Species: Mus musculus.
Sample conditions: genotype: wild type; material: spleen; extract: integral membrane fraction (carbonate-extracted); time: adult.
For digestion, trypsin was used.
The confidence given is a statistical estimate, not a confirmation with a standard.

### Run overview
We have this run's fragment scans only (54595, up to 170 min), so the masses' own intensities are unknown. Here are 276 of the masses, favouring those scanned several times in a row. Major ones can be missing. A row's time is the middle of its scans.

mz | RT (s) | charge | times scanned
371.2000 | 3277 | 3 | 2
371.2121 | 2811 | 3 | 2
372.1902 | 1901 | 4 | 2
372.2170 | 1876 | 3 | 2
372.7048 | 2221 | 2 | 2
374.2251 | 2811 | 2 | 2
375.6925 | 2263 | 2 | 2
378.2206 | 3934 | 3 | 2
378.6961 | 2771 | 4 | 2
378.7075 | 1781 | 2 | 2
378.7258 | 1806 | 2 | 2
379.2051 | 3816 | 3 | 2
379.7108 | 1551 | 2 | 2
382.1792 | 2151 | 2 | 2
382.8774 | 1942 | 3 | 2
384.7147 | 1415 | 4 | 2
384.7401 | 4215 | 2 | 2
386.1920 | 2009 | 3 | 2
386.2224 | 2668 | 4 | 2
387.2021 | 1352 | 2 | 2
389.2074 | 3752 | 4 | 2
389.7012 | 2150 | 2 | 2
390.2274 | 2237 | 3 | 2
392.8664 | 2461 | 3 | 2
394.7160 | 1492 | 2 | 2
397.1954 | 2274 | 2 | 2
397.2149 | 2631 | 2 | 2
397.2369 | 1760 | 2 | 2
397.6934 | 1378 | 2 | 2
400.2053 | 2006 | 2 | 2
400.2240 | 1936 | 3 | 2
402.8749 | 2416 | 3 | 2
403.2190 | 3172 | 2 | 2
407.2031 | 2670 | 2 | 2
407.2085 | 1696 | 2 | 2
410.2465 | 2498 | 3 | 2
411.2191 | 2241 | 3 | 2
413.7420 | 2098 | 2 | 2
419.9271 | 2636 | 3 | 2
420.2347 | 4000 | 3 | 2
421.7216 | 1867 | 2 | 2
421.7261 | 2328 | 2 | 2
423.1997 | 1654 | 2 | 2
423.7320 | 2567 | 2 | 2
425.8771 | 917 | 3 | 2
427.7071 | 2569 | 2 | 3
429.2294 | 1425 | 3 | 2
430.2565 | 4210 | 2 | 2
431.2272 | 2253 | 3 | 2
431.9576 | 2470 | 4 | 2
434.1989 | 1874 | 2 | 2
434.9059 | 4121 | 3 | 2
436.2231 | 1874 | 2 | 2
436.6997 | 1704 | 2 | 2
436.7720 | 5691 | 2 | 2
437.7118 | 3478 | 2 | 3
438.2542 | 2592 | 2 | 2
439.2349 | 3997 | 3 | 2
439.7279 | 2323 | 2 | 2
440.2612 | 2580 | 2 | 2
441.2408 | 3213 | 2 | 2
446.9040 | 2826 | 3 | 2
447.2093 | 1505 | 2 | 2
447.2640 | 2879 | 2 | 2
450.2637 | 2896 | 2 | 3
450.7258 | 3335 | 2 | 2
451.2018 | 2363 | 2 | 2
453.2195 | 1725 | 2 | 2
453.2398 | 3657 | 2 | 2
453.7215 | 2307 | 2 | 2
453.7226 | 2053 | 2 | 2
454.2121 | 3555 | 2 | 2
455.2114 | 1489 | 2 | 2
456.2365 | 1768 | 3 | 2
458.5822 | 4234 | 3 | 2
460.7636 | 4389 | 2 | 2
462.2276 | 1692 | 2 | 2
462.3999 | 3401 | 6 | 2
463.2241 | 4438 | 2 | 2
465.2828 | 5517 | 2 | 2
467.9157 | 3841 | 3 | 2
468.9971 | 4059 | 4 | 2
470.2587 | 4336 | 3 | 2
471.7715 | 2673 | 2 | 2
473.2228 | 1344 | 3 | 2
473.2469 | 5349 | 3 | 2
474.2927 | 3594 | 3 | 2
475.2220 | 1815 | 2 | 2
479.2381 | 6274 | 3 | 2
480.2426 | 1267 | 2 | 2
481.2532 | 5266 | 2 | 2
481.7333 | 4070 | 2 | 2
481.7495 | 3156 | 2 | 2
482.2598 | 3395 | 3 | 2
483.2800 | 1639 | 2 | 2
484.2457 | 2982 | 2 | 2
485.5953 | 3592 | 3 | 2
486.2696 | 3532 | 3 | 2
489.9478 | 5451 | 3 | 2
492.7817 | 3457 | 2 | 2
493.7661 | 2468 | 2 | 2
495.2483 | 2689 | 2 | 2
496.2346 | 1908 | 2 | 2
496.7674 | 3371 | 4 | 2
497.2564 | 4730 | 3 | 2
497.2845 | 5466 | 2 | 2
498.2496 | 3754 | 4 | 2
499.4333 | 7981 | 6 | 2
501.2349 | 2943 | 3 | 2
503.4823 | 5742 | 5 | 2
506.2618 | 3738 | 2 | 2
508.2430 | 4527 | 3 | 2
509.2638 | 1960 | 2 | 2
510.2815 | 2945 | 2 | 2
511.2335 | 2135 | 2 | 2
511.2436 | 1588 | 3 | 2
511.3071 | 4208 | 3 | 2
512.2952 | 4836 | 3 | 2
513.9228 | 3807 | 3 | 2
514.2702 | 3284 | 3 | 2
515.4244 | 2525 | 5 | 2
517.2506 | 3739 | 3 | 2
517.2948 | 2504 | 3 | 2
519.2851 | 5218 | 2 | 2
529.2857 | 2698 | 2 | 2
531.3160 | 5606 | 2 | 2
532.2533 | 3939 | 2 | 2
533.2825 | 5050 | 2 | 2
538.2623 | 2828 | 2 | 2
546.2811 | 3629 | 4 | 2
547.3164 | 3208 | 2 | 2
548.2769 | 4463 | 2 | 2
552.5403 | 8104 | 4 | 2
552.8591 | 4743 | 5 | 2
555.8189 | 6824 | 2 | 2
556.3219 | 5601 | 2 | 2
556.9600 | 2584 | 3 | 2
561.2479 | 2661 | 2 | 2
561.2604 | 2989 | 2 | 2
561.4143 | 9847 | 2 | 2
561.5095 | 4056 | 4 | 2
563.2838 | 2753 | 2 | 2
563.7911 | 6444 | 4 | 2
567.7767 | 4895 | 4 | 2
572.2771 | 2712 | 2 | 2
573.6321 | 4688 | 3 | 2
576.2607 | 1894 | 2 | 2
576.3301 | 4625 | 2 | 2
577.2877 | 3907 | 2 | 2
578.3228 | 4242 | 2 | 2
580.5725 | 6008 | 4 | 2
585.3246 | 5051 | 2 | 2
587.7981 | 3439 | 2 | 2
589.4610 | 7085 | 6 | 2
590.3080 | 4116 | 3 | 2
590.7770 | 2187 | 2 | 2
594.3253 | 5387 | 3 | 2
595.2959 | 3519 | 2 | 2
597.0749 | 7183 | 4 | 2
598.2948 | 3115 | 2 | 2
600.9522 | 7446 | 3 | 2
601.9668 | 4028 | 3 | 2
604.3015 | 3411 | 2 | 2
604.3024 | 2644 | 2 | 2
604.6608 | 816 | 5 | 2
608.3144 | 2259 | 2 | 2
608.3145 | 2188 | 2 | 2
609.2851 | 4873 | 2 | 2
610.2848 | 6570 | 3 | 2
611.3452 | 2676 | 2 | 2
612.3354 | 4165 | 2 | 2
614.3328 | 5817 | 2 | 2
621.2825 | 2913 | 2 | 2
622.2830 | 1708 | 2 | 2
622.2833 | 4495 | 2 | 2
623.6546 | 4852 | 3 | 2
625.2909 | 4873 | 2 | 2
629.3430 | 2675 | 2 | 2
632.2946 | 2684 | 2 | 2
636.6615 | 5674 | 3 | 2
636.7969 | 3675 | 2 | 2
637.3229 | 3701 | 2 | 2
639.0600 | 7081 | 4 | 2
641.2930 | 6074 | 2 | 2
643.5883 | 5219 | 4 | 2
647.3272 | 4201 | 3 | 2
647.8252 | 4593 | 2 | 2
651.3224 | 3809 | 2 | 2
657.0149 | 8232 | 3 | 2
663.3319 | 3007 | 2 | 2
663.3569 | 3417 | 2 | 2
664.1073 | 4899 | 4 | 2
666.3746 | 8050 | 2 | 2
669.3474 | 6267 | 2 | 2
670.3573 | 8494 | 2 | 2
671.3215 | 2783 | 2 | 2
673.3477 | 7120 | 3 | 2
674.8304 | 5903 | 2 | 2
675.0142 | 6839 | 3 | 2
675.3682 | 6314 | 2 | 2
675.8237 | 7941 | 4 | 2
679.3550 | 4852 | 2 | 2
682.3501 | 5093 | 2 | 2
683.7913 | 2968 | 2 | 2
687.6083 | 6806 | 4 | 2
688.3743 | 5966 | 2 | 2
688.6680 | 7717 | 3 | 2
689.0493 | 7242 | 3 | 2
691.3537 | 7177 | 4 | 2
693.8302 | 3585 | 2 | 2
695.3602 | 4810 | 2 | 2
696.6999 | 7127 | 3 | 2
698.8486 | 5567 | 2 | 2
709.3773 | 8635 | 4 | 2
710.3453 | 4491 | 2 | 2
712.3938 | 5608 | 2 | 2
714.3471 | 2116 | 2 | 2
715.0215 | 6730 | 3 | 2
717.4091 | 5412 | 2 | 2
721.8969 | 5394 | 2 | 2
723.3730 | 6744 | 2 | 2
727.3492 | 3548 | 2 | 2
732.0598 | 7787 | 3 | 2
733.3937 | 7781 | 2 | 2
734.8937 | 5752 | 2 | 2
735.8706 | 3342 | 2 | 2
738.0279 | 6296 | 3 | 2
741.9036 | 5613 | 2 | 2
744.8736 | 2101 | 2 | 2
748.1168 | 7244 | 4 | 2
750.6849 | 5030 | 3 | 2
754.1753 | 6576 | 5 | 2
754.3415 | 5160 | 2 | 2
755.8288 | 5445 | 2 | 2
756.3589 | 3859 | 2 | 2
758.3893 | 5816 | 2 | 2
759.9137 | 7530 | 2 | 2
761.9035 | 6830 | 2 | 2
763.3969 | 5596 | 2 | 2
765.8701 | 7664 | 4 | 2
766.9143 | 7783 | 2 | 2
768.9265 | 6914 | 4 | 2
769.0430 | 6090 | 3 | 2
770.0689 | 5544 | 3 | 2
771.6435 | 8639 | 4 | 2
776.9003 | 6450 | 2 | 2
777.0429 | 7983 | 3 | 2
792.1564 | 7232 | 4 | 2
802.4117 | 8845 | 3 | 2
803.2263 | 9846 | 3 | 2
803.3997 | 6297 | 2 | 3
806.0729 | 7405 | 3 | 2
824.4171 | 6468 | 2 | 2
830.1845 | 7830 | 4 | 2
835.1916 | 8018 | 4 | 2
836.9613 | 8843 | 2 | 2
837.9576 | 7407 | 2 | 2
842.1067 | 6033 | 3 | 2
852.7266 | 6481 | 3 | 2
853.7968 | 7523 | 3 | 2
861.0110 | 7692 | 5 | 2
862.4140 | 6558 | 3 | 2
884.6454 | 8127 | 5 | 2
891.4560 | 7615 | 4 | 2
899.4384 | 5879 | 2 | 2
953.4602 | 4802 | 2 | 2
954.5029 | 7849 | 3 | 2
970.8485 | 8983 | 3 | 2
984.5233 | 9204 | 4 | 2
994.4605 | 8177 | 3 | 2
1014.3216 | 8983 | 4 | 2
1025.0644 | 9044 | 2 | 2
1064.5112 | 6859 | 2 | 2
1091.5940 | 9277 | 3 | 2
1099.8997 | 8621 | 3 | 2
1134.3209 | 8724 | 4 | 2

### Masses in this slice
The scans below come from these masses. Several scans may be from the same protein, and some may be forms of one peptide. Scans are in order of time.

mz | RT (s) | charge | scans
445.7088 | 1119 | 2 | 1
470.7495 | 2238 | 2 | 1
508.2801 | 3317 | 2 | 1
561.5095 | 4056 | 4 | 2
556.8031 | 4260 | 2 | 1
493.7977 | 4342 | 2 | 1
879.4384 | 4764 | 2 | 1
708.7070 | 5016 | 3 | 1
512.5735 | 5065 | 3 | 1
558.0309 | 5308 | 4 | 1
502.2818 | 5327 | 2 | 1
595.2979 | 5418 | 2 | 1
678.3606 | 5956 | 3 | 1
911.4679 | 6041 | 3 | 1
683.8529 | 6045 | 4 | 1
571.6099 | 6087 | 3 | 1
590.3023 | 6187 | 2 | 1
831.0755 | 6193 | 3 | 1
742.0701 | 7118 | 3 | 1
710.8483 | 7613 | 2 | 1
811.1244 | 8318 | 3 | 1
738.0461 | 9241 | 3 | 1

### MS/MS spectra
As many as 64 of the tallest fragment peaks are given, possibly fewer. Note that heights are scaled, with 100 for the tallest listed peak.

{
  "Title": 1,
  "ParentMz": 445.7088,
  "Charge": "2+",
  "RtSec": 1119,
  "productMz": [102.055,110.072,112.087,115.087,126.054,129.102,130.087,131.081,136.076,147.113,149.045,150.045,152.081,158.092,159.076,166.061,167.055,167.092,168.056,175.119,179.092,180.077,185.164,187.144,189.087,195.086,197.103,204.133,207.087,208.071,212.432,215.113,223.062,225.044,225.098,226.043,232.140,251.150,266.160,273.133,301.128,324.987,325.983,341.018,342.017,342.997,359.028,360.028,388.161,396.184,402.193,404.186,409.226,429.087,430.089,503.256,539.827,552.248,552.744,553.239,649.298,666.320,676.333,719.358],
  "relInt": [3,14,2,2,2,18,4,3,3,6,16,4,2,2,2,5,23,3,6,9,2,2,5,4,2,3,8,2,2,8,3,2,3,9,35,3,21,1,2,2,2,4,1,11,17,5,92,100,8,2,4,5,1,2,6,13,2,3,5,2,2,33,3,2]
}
Peaks accounted for:
m/z 110.072: immonium H
m/z 112.087: immonium R-NH3
m/z 136.076: immonium Y
m/z 158.092: y1-NH3
m/z 175.119: y1
m/z 197.103: a2
m/z 207.087: b2-H2O
m/z 215.113: y2-NH3
m/z 225.098: b2
m/z 232.140: y2
m/z 388.161: b3
m/z 402.193: y7^2+
m/z 404.186: y4
m/z 503.256: y5
m/z 649.298: y6-NH3
m/z 666.320: y6
Interpretation: SHYVGDGR (secure, 99%)

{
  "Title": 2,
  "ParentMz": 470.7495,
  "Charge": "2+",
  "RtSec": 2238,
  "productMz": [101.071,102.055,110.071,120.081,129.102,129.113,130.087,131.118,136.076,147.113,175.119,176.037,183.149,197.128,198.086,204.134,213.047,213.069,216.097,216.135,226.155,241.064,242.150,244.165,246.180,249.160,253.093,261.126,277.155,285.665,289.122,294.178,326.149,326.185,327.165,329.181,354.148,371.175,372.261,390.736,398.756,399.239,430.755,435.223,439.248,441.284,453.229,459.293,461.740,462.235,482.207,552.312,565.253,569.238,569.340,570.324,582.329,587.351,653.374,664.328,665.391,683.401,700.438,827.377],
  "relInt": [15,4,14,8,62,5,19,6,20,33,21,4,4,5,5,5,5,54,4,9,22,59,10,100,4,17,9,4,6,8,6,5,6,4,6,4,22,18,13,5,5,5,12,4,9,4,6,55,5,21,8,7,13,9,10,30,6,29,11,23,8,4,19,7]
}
Peaks accounted for:
m/z 101.071: immonium Q
m/z 129.102: y1-H2O
m/z 130.087: y1-NH3
m/z 147.113: y1
m/z 198.086: internal QS-H2O
m/z 213.069: a2
m/z 216.097: internal QS
m/z 216.135: internal SK
m/z 226.155: y2-H2O
m/z 241.064: b2
m/z 242.150: internal LQ
m/z 244.165: y2
m/z 285.665: y5-NH3^2+
m/z 294.178: y5^2+
m/z 329.181: internal LQS
m/z 354.148: b3
m/z 372.261: y3
m/z 390.736: y7-NH3^2+
m/z 441.284: y4-H2O
m/z 459.293: y4
m/z 461.740: precursor-H2O^2+
m/z 462.235: precursor-NH3^2+
m/z 482.207: b4
m/z 569.238: b5
m/z 569.340: y5-H2O
m/z 570.324: y5-NH3
m/z 587.351: y5
m/z 700.438: y6
Interpretation: C[+39.9949]PLQSKPK (favoured, 75%)

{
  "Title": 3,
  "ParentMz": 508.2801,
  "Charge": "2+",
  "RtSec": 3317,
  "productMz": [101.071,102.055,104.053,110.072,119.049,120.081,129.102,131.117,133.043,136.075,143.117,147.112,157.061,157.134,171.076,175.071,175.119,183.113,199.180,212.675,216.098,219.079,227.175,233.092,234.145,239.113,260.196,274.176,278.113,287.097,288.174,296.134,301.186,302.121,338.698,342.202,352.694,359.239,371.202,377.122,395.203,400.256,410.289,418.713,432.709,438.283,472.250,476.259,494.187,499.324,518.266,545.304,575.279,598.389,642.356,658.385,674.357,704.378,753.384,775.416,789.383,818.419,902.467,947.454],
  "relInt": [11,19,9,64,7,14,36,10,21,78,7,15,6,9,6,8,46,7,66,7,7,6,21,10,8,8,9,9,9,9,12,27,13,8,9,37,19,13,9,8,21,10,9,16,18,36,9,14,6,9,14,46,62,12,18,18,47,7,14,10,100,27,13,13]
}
Peaks accounted for:
m/z 101.071: immonium Q
m/z 175.119: y1
m/z 199.180: a2
m/z 216.098: internal GGT
m/z 227.175: b2
m/z 342.202: b3
m/z 518.266: y5
m/z 674.357: y7
m/z 789.383: y8
m/z 902.467: y9
Interpretation: LLDVGGTGQR (secure, 99%)

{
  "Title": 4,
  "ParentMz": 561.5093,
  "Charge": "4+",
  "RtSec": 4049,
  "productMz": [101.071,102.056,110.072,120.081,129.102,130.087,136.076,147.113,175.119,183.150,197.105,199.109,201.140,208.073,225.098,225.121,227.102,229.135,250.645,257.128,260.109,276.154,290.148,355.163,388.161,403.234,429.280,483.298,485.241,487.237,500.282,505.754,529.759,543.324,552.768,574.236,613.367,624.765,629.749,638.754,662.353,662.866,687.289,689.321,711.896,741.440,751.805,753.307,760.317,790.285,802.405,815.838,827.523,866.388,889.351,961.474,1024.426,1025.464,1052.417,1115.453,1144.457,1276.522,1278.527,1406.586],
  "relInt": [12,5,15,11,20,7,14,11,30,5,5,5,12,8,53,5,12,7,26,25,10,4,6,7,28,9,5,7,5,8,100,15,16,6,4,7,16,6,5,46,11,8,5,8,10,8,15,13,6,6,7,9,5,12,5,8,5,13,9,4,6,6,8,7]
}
Against scan 1, the neutral mass is about 1352.61 Da heavier. Recurring here: scan 1's b2, b3 and y1.
Peaks accounted for:
m/z 101.071: immonium Q
m/z 102.056: immonium E
m/z 110.072: immonium H
m/z 136.076: immonium Y
m/z 175.119: y1
m/z 197.105: a2
m/z 199.109: internal EP-CO
m/z 225.098: b2
m/z 227.102: internal EP
m/z 250.645: y4^2+
m/z 290.148: y2
m/z 355.163: internal PEQ
m/z 388.161: b3
m/z 403.234: y3
m/z 487.237: b4
m/z 500.282: y4
m/z 574.236: b10^2+
m/z 613.367: y5
m/z 629.749: b11-H2O^2+
m/z 638.754: b11^2+
m/z 687.289: b12^2+
m/z 741.440: y6
m/z 751.805: b13^2+
m/z 815.838: b14^2+
m/z 1276.522: b11
Interpretation: SHYVGDGRDC[+57.0215]EPEQLPLDR (secure, 99%)

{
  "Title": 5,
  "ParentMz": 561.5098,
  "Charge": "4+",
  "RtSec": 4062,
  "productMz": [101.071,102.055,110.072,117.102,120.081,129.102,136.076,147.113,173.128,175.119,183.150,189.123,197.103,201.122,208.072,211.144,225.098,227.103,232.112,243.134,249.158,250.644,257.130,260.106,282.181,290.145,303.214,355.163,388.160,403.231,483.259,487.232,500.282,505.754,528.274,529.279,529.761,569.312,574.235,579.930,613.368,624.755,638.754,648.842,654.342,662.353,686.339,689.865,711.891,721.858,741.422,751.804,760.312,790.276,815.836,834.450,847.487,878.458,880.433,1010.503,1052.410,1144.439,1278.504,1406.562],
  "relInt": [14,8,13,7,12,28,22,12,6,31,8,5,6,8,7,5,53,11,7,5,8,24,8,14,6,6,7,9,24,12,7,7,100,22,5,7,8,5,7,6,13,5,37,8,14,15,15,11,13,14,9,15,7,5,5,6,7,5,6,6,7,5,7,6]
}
The same precursor as scan 4 and at about the same time. The peaks in common include that scan's b13^2+, b14^2+, y1, y2, y3, y4, y4^2+ and y5.
Peaks accounted for:
m/z 101.071: immonium Q
m/z 102.055: immonium E
m/z 110.072: immonium H
m/z 136.076: immonium Y
m/z 175.119: y1
m/z 183.150: internal LP-CO
m/z 197.103: a2
m/z 211.144: internal LP
m/z 225.098: b2
m/z 227.103: internal EP
m/z 250.644: y4^2+
m/z 290.145: y2
m/z 355.163: internal PEQ
m/z 388.160: b3
m/z 403.231: y3
m/z 483.259: y4-NH3
m/z 487.232: b4
m/z 500.282: y4
m/z 574.235: b10^2+
m/z 613.368: y5
m/z 638.754: b11^2+
m/z 741.422: y6
m/z 751.804: b13^2+
m/z 815.836: b14^2+
Interpretation: SHYVGDGRDC[+57.0215]EPEQLPLDR (secure, 99%)

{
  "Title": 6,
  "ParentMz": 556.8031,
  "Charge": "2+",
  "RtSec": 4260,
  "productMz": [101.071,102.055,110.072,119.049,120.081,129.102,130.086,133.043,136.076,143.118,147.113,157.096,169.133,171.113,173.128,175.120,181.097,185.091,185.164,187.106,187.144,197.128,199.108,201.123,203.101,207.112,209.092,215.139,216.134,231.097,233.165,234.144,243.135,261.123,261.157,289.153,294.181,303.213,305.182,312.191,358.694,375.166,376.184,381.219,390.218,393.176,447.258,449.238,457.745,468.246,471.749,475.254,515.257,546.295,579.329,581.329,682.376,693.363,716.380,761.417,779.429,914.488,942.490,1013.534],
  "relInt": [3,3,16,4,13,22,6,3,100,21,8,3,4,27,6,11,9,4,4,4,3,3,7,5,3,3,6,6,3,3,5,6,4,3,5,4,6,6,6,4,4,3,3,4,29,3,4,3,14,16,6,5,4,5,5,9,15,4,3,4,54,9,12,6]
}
Peaks accounted for:
m/z 129.102: y1-H2O
m/z 130.086: y1-NH3
m/z 136.076: immonium Y
m/z 143.118: a2
m/z 147.113: y1
m/z 171.113: b2
m/z 181.097: internal PT-H2O
m/z 187.144: internal TI-CO
m/z 197.128: internal TI-H2O
m/z 199.108: internal PT
m/z 215.139: internal TI
m/z 216.134: y2-H2O
m/z 234.144: y2
m/z 261.123: internal YP
m/z 294.181: internal PTI-H2O
m/z 305.182: y3
m/z 312.191: internal PTI
m/z 390.218: y7^2+
m/z 449.238: internal TIYA
m/z 468.246: y4
m/z 471.749: y8^2+
m/z 475.254: internal YPTI
m/z 546.295: internal PTIYA
m/z 581.329: y5
m/z 682.376: y6
m/z 761.417: y7-H2O
m/z 779.429: y7
m/z 942.490: y8
m/z 1013.534: y9
Interpretation: VAYPTIYASK (secure, 99%)

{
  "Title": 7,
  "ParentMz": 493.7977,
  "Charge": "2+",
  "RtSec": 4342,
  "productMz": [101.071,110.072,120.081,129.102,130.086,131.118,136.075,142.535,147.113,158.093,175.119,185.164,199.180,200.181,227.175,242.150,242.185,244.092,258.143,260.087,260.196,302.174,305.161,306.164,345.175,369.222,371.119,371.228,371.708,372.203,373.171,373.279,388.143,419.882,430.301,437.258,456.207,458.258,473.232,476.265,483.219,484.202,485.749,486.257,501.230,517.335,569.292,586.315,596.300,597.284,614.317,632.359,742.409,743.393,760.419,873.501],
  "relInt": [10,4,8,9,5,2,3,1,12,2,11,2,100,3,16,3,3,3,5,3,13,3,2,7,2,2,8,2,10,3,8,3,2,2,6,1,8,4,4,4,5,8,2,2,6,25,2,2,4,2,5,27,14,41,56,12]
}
Peaks accounted for:
m/z 101.071: immonium Q
m/z 129.102: y1-H2O
m/z 130.086: y1-NH3
m/z 147.113: y1
m/z 199.180: a2
m/z 200.181: a2 M+1
m/z 227.175: b2
m/z 242.150: internal IQ
m/z 242.185: y2-H2O
m/z 244.092: internal QD
m/z 258.143: internal SGL
m/z 260.087: internal DSG
m/z 260.196: y2
m/z 371.228: internal SGLL
m/z 371.708: y7-H2O^2+
m/z 372.203: y7-NH3^2+
m/z 373.171: internal DSGL
m/z 373.279: y3
m/z 388.143: internal QDSG
m/z 430.301: y4
m/z 437.258: y8^2+
m/z 517.335: y5
m/z 586.315: a6
m/z 596.300: b6-H2O
m/z 597.284: b6-NH3
m/z 614.317: b6
m/z 632.359: y6
m/z 742.409: y7-H2O
m/z 743.393: y7-NH3
m/z 760.419: y7
m/z 873.501: y8
Interpretation: LIQDSGLLK (secure, 99%)

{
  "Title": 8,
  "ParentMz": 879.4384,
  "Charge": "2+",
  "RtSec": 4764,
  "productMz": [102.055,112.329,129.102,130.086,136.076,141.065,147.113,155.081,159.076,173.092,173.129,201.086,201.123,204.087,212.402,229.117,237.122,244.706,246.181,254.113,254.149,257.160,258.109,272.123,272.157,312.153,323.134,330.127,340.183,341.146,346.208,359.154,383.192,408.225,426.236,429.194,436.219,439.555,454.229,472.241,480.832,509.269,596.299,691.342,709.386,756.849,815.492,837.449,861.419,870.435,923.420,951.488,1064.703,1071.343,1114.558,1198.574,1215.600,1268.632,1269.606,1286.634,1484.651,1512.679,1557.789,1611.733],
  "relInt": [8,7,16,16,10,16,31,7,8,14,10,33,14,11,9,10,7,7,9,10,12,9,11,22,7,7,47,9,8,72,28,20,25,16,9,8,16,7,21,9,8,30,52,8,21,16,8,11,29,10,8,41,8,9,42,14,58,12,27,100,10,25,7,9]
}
Peaks accounted for:
m/z 102.055: a1
m/z 129.102: y1-H2O
m/z 130.086: y1-NH3
m/z 136.076: immonium Y
m/z 141.065: internal AS-H2O
m/z 147.113: y1
m/z 159.076: internal AS
m/z 173.092: a2
m/z 173.129: internal SI-CO
m/z 201.086: b2
m/z 201.123: internal SI
m/z 254.113: b3-H2O
m/z 254.149: internal ASI-H2O
m/z 257.160: y2-H2O
m/z 272.123: b3
m/z 272.157: internal ASI
m/z 341.146: b4-H2O
m/z 346.208: y3
m/z 359.154: b4
m/z 454.229: b5-H2O
m/z 472.241: b5
m/z 509.269: y4
m/z 596.299: y5
m/z 709.386: y6
m/z 837.449: y7
m/z 870.435: precursor-H2O^2+
m/z 951.488: y8
m/z 1114.558: y9
m/z 1198.574: y10-NH3
m/z 1215.600: y10
m/z 1268.632: y11-H2O
m/z 1269.606: y11-NH3
m/z 1286.634: y11
m/z 1557.789: y14
Interpretation: EAASIATYNQLSYAQK (secure, 99%)

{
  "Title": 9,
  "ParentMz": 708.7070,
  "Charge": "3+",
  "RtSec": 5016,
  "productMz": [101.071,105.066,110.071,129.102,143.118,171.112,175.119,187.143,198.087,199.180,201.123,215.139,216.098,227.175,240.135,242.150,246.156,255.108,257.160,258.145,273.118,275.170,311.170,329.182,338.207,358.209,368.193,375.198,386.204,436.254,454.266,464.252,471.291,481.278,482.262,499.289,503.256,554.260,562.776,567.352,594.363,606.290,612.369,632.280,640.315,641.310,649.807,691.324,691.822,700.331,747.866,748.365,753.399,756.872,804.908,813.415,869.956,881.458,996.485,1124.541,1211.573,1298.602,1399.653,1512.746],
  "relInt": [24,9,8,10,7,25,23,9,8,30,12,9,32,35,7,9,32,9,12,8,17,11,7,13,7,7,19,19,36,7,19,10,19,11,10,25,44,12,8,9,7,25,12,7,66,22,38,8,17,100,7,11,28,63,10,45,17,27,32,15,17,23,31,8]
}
Peaks accounted for:
m/z 101.071: immonium Q
m/z 110.071: immonium H
m/z 143.118: a2
m/z 171.112: b2
m/z 175.119: y1
m/z 187.143: internal IT-CO
m/z 198.087: internal SQ-H2O
m/z 199.180: internal LL-CO
m/z 215.139: internal IT
m/z 216.098: internal SQ
m/z 227.175: internal LL
m/z 240.135: b3-H2O
m/z 242.150: internal QL
m/z 246.156: y2
m/z 255.108: internal GSQ-H2O
m/z 258.145: b3
m/z 273.118: internal GSQ
m/z 311.170: internal SQL-H2O
m/z 329.182: internal SQL
m/z 358.209: a4
m/z 368.193: b4-H2O
m/z 375.198: y3
m/z 386.204: b4
m/z 471.291: a5
m/z 481.278: b5-H2O
m/z 482.262: b5-NH3
m/z 499.289: b5
m/z 503.256: y4
m/z 554.260: y9-NH3^2+
m/z 562.776: y9^2+
m/z 594.363: b6-H2O
m/z 606.290: y10^2+
m/z 612.369: b6
m/z 640.315: y5
m/z 649.807: y11^2+
m/z 691.324: y12-H2O^2+
m/z 691.822: y12-NH3^2+
m/z 700.331: y12^2+
m/z 747.866: y13-H2O^2+
m/z 748.365: y13-NH3^2+
m/z 753.399: y6
m/z 756.872: y13^2+
m/z 804.908: y14-NH3^2+
m/z 813.415: y14^2+
m/z 869.956: y15^2+
m/z 881.458: y7
m/z 996.485: y8
m/z 1124.541: y9
m/z 1211.573: y10
m/z 1298.602: y11
m/z 1399.653: y12
m/z 1512.746: y13
Interpretation: LGSQLLITSSQDQLHQEAR (secure, 99%)

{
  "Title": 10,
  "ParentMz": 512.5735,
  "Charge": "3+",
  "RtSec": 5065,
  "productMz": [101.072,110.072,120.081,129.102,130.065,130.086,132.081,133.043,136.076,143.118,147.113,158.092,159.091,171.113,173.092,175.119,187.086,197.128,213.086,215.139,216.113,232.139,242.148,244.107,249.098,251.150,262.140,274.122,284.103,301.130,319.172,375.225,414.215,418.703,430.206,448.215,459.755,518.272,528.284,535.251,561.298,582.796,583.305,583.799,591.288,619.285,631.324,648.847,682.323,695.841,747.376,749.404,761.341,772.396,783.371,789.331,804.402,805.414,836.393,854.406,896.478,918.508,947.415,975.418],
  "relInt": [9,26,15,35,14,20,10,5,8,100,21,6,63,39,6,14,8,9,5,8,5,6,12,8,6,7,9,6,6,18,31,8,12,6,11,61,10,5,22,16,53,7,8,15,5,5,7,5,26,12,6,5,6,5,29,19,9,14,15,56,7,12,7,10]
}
Peaks accounted for:
m/z 110.072: immonium H
m/z 133.043: immonium C(cam)
m/z 136.076: immonium Y
m/z 158.092: y1-NH3
m/z 159.091: immonium W
m/z 175.119: y1
m/z 232.139: y2
m/z 301.130: b2
m/z 319.172: y3
m/z 414.215: b3
m/z 430.206: y4-H2O
m/z 448.215: y4
m/z 561.298: y5
m/z 747.376: y6
m/z 761.341: a7
m/z 789.331: b7
m/z 804.402: y7
m/z 947.415: a8
m/z 975.418: b8
Interpretation: YHLC[+57.0215]SAGWLESGR (secure, 99%)
Another precursor seems to contribute: GLATFC[+57.0215]LDK/2 at m/z 512.76, with y1 147.113, b2 171.113, b3 242.148, y2 262.140, y3 375.225, y4 535.251, y5 682.323, y6 783.371, y7 854.406

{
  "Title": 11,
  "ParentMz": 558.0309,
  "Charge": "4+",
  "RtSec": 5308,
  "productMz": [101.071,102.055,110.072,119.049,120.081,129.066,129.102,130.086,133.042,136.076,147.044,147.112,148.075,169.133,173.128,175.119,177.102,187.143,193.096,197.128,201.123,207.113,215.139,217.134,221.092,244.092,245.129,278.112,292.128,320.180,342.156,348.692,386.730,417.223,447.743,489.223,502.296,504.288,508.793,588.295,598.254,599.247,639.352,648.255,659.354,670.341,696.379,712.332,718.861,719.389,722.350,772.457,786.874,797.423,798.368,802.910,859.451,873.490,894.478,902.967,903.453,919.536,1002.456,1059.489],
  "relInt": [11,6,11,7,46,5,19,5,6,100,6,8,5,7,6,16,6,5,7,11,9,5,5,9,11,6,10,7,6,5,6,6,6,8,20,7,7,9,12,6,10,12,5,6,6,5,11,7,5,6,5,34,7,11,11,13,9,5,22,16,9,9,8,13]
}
Peaks accounted for:
m/z 102.055: immonium E
m/z 110.072: immonium H
m/z 120.081: immonium F
m/z 136.076: immonium Y
m/z 173.128: internal SL-CO
m/z 175.119: y1
m/z 193.096: a2
m/z 201.123: internal SL
m/z 221.092: b2
m/z 278.112: b3
m/z 292.128: internal GFS
m/z 320.180: y5^2+
m/z 348.692: y6^2+
m/z 447.743: y8^2+
m/z 502.296: y4
m/z 504.288: y9^2+
m/z 639.352: y5
m/z 670.341: y19^3+
m/z 696.379: y6
m/z 786.874: b16-H2O^2+
m/z 797.423: y7
m/z 802.910: y15^2+
m/z 859.451: y16^2+
m/z 894.478: y8
m/z 902.967: y17^2+
Interpretation: YGGFSLGGRDPDLPTGHEVVR (secure, 99%)

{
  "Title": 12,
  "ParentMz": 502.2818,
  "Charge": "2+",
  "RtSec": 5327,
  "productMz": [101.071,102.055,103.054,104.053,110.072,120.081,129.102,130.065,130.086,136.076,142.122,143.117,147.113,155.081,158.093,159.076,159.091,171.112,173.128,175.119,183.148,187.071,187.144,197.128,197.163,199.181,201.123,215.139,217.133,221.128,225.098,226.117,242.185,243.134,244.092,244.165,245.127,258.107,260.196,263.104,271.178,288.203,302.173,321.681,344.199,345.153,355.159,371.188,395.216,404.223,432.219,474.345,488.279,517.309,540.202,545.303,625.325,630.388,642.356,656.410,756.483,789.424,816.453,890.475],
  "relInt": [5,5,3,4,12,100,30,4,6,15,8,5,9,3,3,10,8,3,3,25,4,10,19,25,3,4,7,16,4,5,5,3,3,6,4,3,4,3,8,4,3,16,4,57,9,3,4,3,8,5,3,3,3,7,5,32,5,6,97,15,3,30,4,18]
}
Peaks accounted for:
m/z 102.055: immonium E
m/z 120.081: immonium F
m/z 155.081: internal PG
m/z 158.093: y1-NH3
m/z 175.119: y1
m/z 187.144: a2
m/z 197.128: b2-H2O
m/z 215.139: b2
m/z 217.133: internal FP-CO
m/z 226.117: internal PGA
m/z 243.134: internal EL
m/z 245.127: internal FP
m/z 258.107: internal GAE
m/z 271.178: y2-NH3
m/z 288.203: y2
m/z 321.681: y6^2+
m/z 344.199: b3-H2O
m/z 355.159: internal PGAE
m/z 395.216: y7^2+
m/z 488.279: y4
m/z 545.303: y5
m/z 625.325: y6-NH3
m/z 642.356: y6
m/z 789.424: y7
m/z 890.475: y8
Interpretation: ITFPGAELR (secure, 99%)

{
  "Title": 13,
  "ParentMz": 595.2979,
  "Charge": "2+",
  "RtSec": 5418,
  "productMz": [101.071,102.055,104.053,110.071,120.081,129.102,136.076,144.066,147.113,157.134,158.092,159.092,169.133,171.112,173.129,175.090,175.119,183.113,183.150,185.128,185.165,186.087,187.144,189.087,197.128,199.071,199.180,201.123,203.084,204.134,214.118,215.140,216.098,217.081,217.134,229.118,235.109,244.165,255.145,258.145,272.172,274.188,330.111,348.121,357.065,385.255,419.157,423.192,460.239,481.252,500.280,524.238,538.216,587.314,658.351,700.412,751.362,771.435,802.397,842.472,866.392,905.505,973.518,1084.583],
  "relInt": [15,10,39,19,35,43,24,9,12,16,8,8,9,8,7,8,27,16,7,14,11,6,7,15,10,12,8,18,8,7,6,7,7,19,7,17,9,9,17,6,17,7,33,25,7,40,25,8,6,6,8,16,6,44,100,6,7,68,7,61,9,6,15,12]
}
Peaks accounted for:
m/z 104.053: immonium M
m/z 157.134: internal AL-CO
m/z 158.092: y1-NH3
m/z 175.090: internal MA-CO
m/z 175.119: y1
m/z 185.128: internal AL
m/z 189.087: a2
m/z 199.071: b2-H2O
m/z 201.123: internal DL-CO
m/z 203.084: internal MA
m/z 217.081: b2
m/z 229.118: internal DL
m/z 255.145: y2-NH3
m/z 272.172: y2
m/z 330.111: b3-H2O
m/z 348.121: b3
m/z 385.255: y3
m/z 419.157: b4
m/z 500.280: y4
m/z 587.314: y5
m/z 658.351: y6
m/z 771.435: y7
m/z 842.472: y8
m/z 973.518: y9
Interpretation: DTMALASDLPR (secure, 99%)

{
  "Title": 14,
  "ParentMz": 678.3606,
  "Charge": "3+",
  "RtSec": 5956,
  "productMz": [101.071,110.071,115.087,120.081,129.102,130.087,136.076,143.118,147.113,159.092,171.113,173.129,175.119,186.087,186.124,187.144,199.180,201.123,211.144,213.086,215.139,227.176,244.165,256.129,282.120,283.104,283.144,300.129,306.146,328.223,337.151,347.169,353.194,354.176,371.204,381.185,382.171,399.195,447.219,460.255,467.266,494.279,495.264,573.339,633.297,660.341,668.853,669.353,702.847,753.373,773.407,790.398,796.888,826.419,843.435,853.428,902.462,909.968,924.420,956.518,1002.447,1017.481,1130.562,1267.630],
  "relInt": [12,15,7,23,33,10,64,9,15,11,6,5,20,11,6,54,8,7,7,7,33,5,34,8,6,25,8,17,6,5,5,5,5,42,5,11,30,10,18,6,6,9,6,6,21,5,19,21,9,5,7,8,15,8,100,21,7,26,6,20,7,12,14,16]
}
Peaks accounted for:
m/z 110.071: immonium H
m/z 175.119: y1
m/z 187.144: a2
m/z 215.139: b2
m/z 328.223: b3
m/z 347.169: y3
m/z 460.255: y4
m/z 573.339: y5
m/z 702.847: y12^2+
m/z 753.373: y13^2+
m/z 773.407: y7
m/z 796.888: y14^2+
m/z 853.428: y15^2+
m/z 902.462: y8
m/z 909.968: y16^2+
m/z 1017.481: y9
m/z 1130.562: y10
m/z 1267.630: y11
Interpretation: TLILSTHHLDEAELLGDR (secure, 99%)
Another precursor seems to contribute: QGNVLPLWGNEK/2 at m/z 677.86, with y1 147.113, b2 186.087, b3 300.129, y4 447.219, y5 633.297, y7 843.435, y8 956.518

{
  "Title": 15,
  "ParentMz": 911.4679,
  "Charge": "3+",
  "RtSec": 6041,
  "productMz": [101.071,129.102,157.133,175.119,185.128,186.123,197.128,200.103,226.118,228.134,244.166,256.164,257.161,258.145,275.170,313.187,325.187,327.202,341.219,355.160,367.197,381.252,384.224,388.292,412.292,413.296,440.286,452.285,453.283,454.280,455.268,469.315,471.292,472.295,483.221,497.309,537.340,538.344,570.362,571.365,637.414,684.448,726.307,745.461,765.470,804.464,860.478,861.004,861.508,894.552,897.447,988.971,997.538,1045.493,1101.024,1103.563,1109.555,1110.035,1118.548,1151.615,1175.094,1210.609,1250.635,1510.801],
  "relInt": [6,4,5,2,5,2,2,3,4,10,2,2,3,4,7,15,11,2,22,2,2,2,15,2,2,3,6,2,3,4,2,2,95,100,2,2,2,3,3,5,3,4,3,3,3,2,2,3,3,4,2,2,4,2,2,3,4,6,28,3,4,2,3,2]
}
Peaks accounted for:
m/z 101.071: immonium Q
m/z 129.102: y1-H2O
m/z 157.133: a2
m/z 185.128: b2
m/z 313.187: b3
m/z 355.160: internal PQE
m/z 367.197: b4-NH3
m/z 384.224: b4
m/z 388.292: y3
m/z 469.315: a5
m/z 483.221: internal PQEQ
m/z 497.309: b5
m/z 726.307: internal PQEQQD
m/z 745.461: y6
m/z 860.478: y7
m/z 1103.563: y9
m/z 1110.035: y18-NH3^2+
m/z 1118.548: y18^2+
m/z 1175.094: y19^2+
m/z 1210.609: y20^2+
m/z 1250.635: y10
m/z 1510.801: y12
Interpretation: ALQALPQEQQDFLFNEDNKDKLK (probable, 90%)

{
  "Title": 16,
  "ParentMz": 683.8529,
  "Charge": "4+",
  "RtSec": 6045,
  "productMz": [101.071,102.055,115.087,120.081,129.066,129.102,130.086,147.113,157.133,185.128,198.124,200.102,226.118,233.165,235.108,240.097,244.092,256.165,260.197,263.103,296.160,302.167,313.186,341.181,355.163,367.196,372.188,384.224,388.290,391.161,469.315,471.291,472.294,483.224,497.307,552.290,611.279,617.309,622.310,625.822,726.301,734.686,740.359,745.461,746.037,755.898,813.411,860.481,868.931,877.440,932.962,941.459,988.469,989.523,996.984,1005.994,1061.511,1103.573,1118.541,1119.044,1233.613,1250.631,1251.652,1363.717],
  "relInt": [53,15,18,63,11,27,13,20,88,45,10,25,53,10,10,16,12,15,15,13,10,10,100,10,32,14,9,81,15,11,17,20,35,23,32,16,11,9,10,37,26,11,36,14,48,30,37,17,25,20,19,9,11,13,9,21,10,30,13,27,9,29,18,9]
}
Same neutral mass as scan 15, in a different charge state and at about the same time. Recurring here: scan 15's b4, b5, y3, y6, y7, y9, y10 and y18^2+.
Peaks accounted for:
m/z 101.071: immonium Q
m/z 102.055: immonium E
m/z 120.081: immonium F
m/z 129.102: y1-H2O
m/z 130.086: y1-NH3
m/z 147.113: y1
m/z 157.133: a2
m/z 185.128: b2
m/z 198.124: internal PQ-CO
m/z 200.102: internal QA
m/z 226.118: internal PQ
m/z 235.108: internal DF-CO
m/z 244.092: internal QD
m/z 260.197: y2
m/z 263.103: internal DF
m/z 296.160: b3-NH3
m/z 313.186: b3
m/z 355.163: internal PQE
m/z 367.196: b4-NH3
m/z 384.224: b4
m/z 388.290: y3
m/z 391.161: internal QDF
m/z 469.315: a5
m/z 497.307: b5
m/z 552.290: y9^2+
m/z 611.279: internal PQEQQ
m/z 617.309: y10-NH3^2+
m/z 625.822: y10^2+
m/z 726.301: internal PQEQQD
m/z 745.461: y6
m/z 746.037: y18^3+
m/z 755.898: y12^2+
m/z 813.411: y13^2+
m/z 860.481: y7
m/z 868.931: y14-NH3^2+
m/z 877.440: y14^2+
m/z 932.962: y15-NH3^2+
m/z 941.459: y15^2+
m/z 989.523: y8
m/z 996.984: y16-H2O^2+
m/z 1005.994: y16^2+
m/z 1061.511: y17-NH3^2+
m/z 1103.573: y9
m/z 1118.541: y18^2+
m/z 1119.044: y18^2+ M+1
m/z 1233.613: y10-NH3
m/z 1250.631: y10
m/z 1363.717: y11
Interpretation: ALQALPQEQQDFLFNEDNKDKLK (secure, 99%)

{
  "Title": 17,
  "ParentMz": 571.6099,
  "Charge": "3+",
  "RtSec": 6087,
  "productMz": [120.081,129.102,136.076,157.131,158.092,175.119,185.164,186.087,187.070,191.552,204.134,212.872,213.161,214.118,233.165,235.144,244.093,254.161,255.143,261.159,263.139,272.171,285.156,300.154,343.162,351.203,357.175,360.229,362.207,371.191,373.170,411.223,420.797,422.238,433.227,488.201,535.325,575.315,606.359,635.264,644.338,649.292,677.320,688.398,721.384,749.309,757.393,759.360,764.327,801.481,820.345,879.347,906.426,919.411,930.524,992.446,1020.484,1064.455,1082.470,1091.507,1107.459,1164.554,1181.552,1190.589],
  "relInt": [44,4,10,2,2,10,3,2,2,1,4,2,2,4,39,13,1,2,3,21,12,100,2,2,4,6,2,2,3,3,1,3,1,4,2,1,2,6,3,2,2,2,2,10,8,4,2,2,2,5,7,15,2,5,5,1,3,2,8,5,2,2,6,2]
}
Peaks accounted for:
m/z 120.081: immonium F
m/z 129.102: y1-H2O
m/z 204.134: y2
m/z 300.154: internal IDA
m/z 351.203: y3
m/z 371.191: internal DALA
m/z 422.238: y4
m/z 488.201: b8-NH3^2+
m/z 535.325: y5
m/z 606.359: y6
m/z 649.292: b5
m/z 721.384: y7
m/z 764.327: b6
m/z 879.347: b7
m/z 992.446: b8
m/z 1107.459: b9
Interpretation: RFESEDDIDALAFGK (secure, 99%)
Another precursor seems to contribute: FLVYVANFDEKDPR/3 at m/z 571.63, with y1 175.119, b2 261.159, y2 272.171, b3 360.229, y5 644.338, y6 759.360, y7 906.426, y9 1091.507

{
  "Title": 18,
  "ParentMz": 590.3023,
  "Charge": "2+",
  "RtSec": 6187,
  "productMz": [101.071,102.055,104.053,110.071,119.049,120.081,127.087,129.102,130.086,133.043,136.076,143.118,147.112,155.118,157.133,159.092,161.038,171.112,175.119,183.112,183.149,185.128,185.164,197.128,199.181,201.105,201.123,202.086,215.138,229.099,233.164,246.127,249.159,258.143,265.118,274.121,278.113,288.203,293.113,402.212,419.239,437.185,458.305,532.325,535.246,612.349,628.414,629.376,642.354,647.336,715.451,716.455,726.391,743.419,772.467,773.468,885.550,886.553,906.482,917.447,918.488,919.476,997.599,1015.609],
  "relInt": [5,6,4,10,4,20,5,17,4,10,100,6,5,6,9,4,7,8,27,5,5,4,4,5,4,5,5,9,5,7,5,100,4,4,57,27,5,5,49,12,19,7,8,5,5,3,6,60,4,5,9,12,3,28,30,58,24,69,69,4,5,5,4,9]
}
Peaks accounted for:
m/z 120.081: immonium F
m/z 133.043: a1
m/z 136.076: immonium Y
m/z 175.119: y1
m/z 246.127: a2
m/z 274.121: b2
m/z 278.113: internal YN
m/z 402.212: y3-NH3
m/z 419.239: y3
m/z 437.185: b3
m/z 532.325: y4
m/z 612.349: y5-NH3
m/z 629.376: y5
m/z 726.391: y6-NH3
m/z 743.419: y6
m/z 906.482: y7
Interpretation: C[+57.0215]IYNPLPFR (secure, 99%)
Another precursor seems to contribute: YELGSGLAVLR/2 at m/z 589.33, with y2 288.203, b2 293.113, y4 458.305, y6 628.414, y8 772.467, y9 885.550

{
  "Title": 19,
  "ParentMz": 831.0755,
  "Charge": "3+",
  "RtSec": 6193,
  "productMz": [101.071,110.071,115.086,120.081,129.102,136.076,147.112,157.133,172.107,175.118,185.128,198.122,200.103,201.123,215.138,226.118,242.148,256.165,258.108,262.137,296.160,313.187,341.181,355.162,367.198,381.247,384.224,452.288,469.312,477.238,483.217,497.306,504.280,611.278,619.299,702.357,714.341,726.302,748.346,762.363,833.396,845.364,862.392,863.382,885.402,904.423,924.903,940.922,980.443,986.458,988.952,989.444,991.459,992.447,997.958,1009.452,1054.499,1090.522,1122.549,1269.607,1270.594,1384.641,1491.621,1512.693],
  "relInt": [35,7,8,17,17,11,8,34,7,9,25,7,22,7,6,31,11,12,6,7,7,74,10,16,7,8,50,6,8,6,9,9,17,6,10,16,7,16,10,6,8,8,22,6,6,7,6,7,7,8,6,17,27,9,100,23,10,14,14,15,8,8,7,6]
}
Compared with scan 15, this peptide measures about 241.18 Da lighter. Recurring here: scan 15's b2, b3, b4 and b5. Moved by the same mass: scan 15's y3 to 147.112 (y1 here), y6 to 504.280 (y4 here), y7 to 619.299 (y5 here), y9 to 862.392 (y7 here), y10 to 1009.452 (y8 here).
Peaks accounted for:
m/z 101.071: immonium Q
m/z 120.081: immonium F
m/z 129.102: y1-H2O
m/z 147.112: y1
m/z 157.133: a2
m/z 172.107: internal QA-CO
m/z 185.128: b2
m/z 198.122: internal PQ-CO
m/z 200.103: internal QA
m/z 226.118: internal PQ
m/z 242.148: internal LQ
m/z 258.108: internal QE
m/z 262.137: y2
m/z 296.160: b3-NH3
m/z 313.187: b3
m/z 355.162: internal PQE
m/z 367.198: b4-NH3
m/z 384.224: b4
m/z 469.312: a5
m/z 483.217: internal PQEQ
m/z 497.306: b5
m/z 504.280: y4
m/z 611.278: internal PQEQQ
m/z 619.299: y5
m/z 726.302: internal PQEQQD
m/z 748.346: y6
m/z 845.364: y7-NH3
m/z 862.392: y7
m/z 885.402: y14^2+
m/z 940.922: y15-NH3^2+
m/z 988.952: y16-H2O^2+
m/z 989.444: y16-NH3^2+
m/z 991.459: y8-H2O
m/z 997.958: y16^2+
m/z 1009.452: y8
m/z 1054.499: y17^2+
m/z 1122.549: y9
m/z 1269.607: y10
m/z 1384.641: y11
m/z 1512.693: y12
Interpretation: ALQALPQEQQDFLFNEDNKDK (secure, 99%)

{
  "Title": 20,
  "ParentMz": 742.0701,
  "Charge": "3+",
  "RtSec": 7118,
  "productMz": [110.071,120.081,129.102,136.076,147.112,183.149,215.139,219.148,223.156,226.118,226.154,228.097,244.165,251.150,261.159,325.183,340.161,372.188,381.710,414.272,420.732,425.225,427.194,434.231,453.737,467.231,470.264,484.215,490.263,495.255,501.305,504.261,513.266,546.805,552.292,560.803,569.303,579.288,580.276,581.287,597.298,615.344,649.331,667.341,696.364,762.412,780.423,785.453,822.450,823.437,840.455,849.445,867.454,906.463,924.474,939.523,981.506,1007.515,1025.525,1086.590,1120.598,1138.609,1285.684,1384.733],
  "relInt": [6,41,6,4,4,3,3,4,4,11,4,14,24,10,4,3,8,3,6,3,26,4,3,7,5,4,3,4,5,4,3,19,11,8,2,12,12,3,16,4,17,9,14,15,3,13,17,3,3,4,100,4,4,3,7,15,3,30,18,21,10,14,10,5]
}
Peaks accounted for:
m/z 110.071: immonium H
m/z 120.081: immonium F
m/z 129.102: y1-H2O
m/z 147.112: y1
m/z 215.139: internal LT
m/z 223.156: a2
m/z 226.118: internal PQ
m/z 226.154: y2-H2O
m/z 244.165: y2
m/z 251.150: b2
m/z 261.159: internal LF
m/z 340.161: internal PQN
m/z 372.188: internal NSGL
m/z 381.710: b7-H2O^2+
m/z 414.272: y4
m/z 420.732: y8^2+
m/z 425.225: b8-H2O^2+
m/z 427.194: internal PQNS
m/z 434.231: b8^2+
m/z 453.737: b9-H2O^2+
m/z 470.264: y9^2+
m/z 484.215: internal PQNSG
m/z 501.305: y5
m/z 504.261: b10-H2O^2+
m/z 513.266: b10^2+
m/z 560.803: b11-H2O^2+
m/z 597.298: internal PQNSGL
m/z 615.344: y6
m/z 649.331: b6-H2O
m/z 667.341: b6
m/z 762.412: b7-H2O
m/z 780.423: b7
m/z 822.450: y8-H2O
m/z 823.437: y8-NH3
m/z 840.455: y8
m/z 849.445: b8-H2O
m/z 867.454: b8
m/z 906.463: b9-H2O
m/z 924.474: b9
m/z 939.523: y9
m/z 1007.515: b10-H2O
m/z 1025.525: b10
m/z 1086.590: y10
m/z 1120.598: b11-H2O
m/z 1138.609: b11
m/z 1285.684: b12
m/z 1384.733: b13
Interpretation: HLTDLSISGTLFVPQNSGLPK (secure, 99%)

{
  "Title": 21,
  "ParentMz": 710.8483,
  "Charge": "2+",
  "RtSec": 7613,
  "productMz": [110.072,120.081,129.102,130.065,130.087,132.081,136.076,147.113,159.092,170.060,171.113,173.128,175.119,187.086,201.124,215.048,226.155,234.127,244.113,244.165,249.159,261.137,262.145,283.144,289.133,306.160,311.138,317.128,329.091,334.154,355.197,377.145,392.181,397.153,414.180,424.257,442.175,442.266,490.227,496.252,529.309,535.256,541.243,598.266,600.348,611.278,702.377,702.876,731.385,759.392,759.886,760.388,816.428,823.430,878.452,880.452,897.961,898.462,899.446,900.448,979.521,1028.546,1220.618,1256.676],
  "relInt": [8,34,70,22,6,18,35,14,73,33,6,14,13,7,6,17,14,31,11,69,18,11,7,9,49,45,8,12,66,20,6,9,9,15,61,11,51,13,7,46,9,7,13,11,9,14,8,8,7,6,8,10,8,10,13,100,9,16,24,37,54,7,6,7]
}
Peaks accounted for:
m/z 136.076: immonium Y
m/z 175.119: y1
m/z 215.048: b2
m/z 329.091: b3
m/z 414.180: a4
m/z 442.175: b4
m/z 496.252: y4
m/z 541.243: b5
m/z 598.266: b6
m/z 611.278: y5
m/z 823.430: y7
m/z 880.452: y8
m/z 979.521: y9
Interpretation: C[+39.9949]ANIVGIVDYGTR (favoured, 75%)

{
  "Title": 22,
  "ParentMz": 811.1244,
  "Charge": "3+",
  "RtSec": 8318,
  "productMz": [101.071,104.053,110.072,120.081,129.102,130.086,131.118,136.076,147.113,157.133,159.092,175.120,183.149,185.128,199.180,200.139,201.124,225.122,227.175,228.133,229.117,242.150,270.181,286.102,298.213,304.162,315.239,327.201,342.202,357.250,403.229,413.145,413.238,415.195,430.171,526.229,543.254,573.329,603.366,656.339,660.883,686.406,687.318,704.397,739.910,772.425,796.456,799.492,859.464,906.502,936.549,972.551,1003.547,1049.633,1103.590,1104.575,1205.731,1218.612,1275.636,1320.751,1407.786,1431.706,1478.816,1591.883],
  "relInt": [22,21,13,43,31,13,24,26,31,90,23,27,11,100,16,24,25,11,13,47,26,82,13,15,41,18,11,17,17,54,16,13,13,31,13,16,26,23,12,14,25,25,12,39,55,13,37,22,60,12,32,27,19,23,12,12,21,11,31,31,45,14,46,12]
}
Peaks accounted for:
m/z 101.071: immonium Q
m/z 110.072: immonium H
m/z 129.102: y1-H2O
m/z 130.086: y1-NH3
m/z 147.113: y1
m/z 157.133: a2
m/z 159.092: immonium W
m/z 185.128: b2
m/z 199.180: internal IL-CO
m/z 201.124: internal IS
m/z 227.175: internal IL
m/z 229.117: internal DI
m/z 242.150: internal LQ
m/z 270.181: internal GVL
m/z 298.213: b3
m/z 342.202: internal DII
m/z 357.250: y3
m/z 413.238: internal DIIA
m/z 415.195: internal WDI
m/z 430.171: internal QWD
m/z 543.254: internal LQWD
m/z 573.329: y5
m/z 603.366: y11^2+
m/z 660.883: y12^2+
m/z 686.406: y6
m/z 704.397: y13^2+
m/z 739.910: y14^2+
m/z 796.456: y15^2+
m/z 799.492: y7
m/z 936.549: y8
m/z 1003.547: y18^2+
m/z 1049.633: y9
m/z 1205.731: y11
m/z 1320.751: y12
m/z 1407.786: y13
m/z 1478.816: y14
Interpretation: AILQWDIIASN[+0.9840]GVLHIISEPLK (secure, 99%)

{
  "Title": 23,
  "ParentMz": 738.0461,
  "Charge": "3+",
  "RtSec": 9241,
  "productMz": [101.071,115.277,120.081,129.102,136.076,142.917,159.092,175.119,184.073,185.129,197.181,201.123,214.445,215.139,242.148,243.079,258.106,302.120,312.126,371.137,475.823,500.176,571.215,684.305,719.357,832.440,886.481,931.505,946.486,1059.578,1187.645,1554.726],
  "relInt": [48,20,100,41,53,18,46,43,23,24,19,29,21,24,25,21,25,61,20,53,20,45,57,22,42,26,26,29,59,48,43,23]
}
Peaks accounted for: -
Interpretation: no reliable match

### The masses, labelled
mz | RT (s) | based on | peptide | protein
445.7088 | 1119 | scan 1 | SHYVGDGR | Stab2
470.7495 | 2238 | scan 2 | C[+39.9949]PLQSKPK (uncertain) | Stab2, if the peptide is right
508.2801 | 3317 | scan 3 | LLDVGGTGQR | Abca7
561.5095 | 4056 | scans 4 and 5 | SHYVGDGRDC[+57.0215]EPEQLPLDR | Stab2
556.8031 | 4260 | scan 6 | VAYPTIYASK | Stab2
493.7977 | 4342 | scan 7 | LIQDSGLLK | Stab2
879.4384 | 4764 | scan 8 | EAASIATYNQLSYAQK | Stab2
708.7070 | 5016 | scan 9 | LGSQLLITSSQDQLHQEAR | Stab2
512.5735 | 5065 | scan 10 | YHLC[+57.0215]SAGWLESGR | Stab2
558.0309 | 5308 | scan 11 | YGGFSLGGRDPDLPTGHEVVR | Abca7
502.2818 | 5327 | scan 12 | ITFPGAELR | Abca7
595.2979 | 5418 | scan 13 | DTMALASDLPR | Stab2
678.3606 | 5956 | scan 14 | TLILSTHHLDEAELLGDR | Abca7
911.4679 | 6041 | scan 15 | ALQALPQEQQDFLFNEDNKDKLK | Stab2
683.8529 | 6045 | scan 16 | ALQALPQEQQDFLFNEDNKDKLK | Stab2
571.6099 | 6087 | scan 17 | RFESEDDIDALAFGK | Stab2
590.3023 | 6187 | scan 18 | C[+57.0215]IYNPLPFR | Stab2
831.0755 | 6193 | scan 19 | ALQALPQEQQDFLFNEDNKDK | Stab2
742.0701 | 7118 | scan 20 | HLTDLSISGTLFVPQNSGLPK | Stab2
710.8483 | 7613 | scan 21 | C[+39.9949]ANIVGIVDYGTR (uncertain) | Stab2, if the peptide is right
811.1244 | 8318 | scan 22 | AILQWDIIASN[+0.9840]GVLHIISEPLK | Stab2
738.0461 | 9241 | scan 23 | unknown | -

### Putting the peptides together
- Scans 1, 4, 5, 6, 7, 8, 9, 10, 13, 15, 16, 17, 18, 19, 20 and 22: 14 peptides of Stabilin-2 (Stab2, Q8R4U0). These scans cover residues 1766-1774, 1793-1815, 1825-1835, 1931-1939, 2163-2181, 2231-2246, 2249-2271, 2354-2374, 2408-2426, 2432-2453 and 2500-2514 of its 2559 residues. Scans 2 and 21 may belong here too.
- Scans 3, 11, 12 and 14: 4 peptides of ATP-binding cassette sub-family A member 7 (Abca7, Q91V24). These scans cover residues 348-357, 987-1004, 1428-1448 and 2054-2062 of its 2159 residues.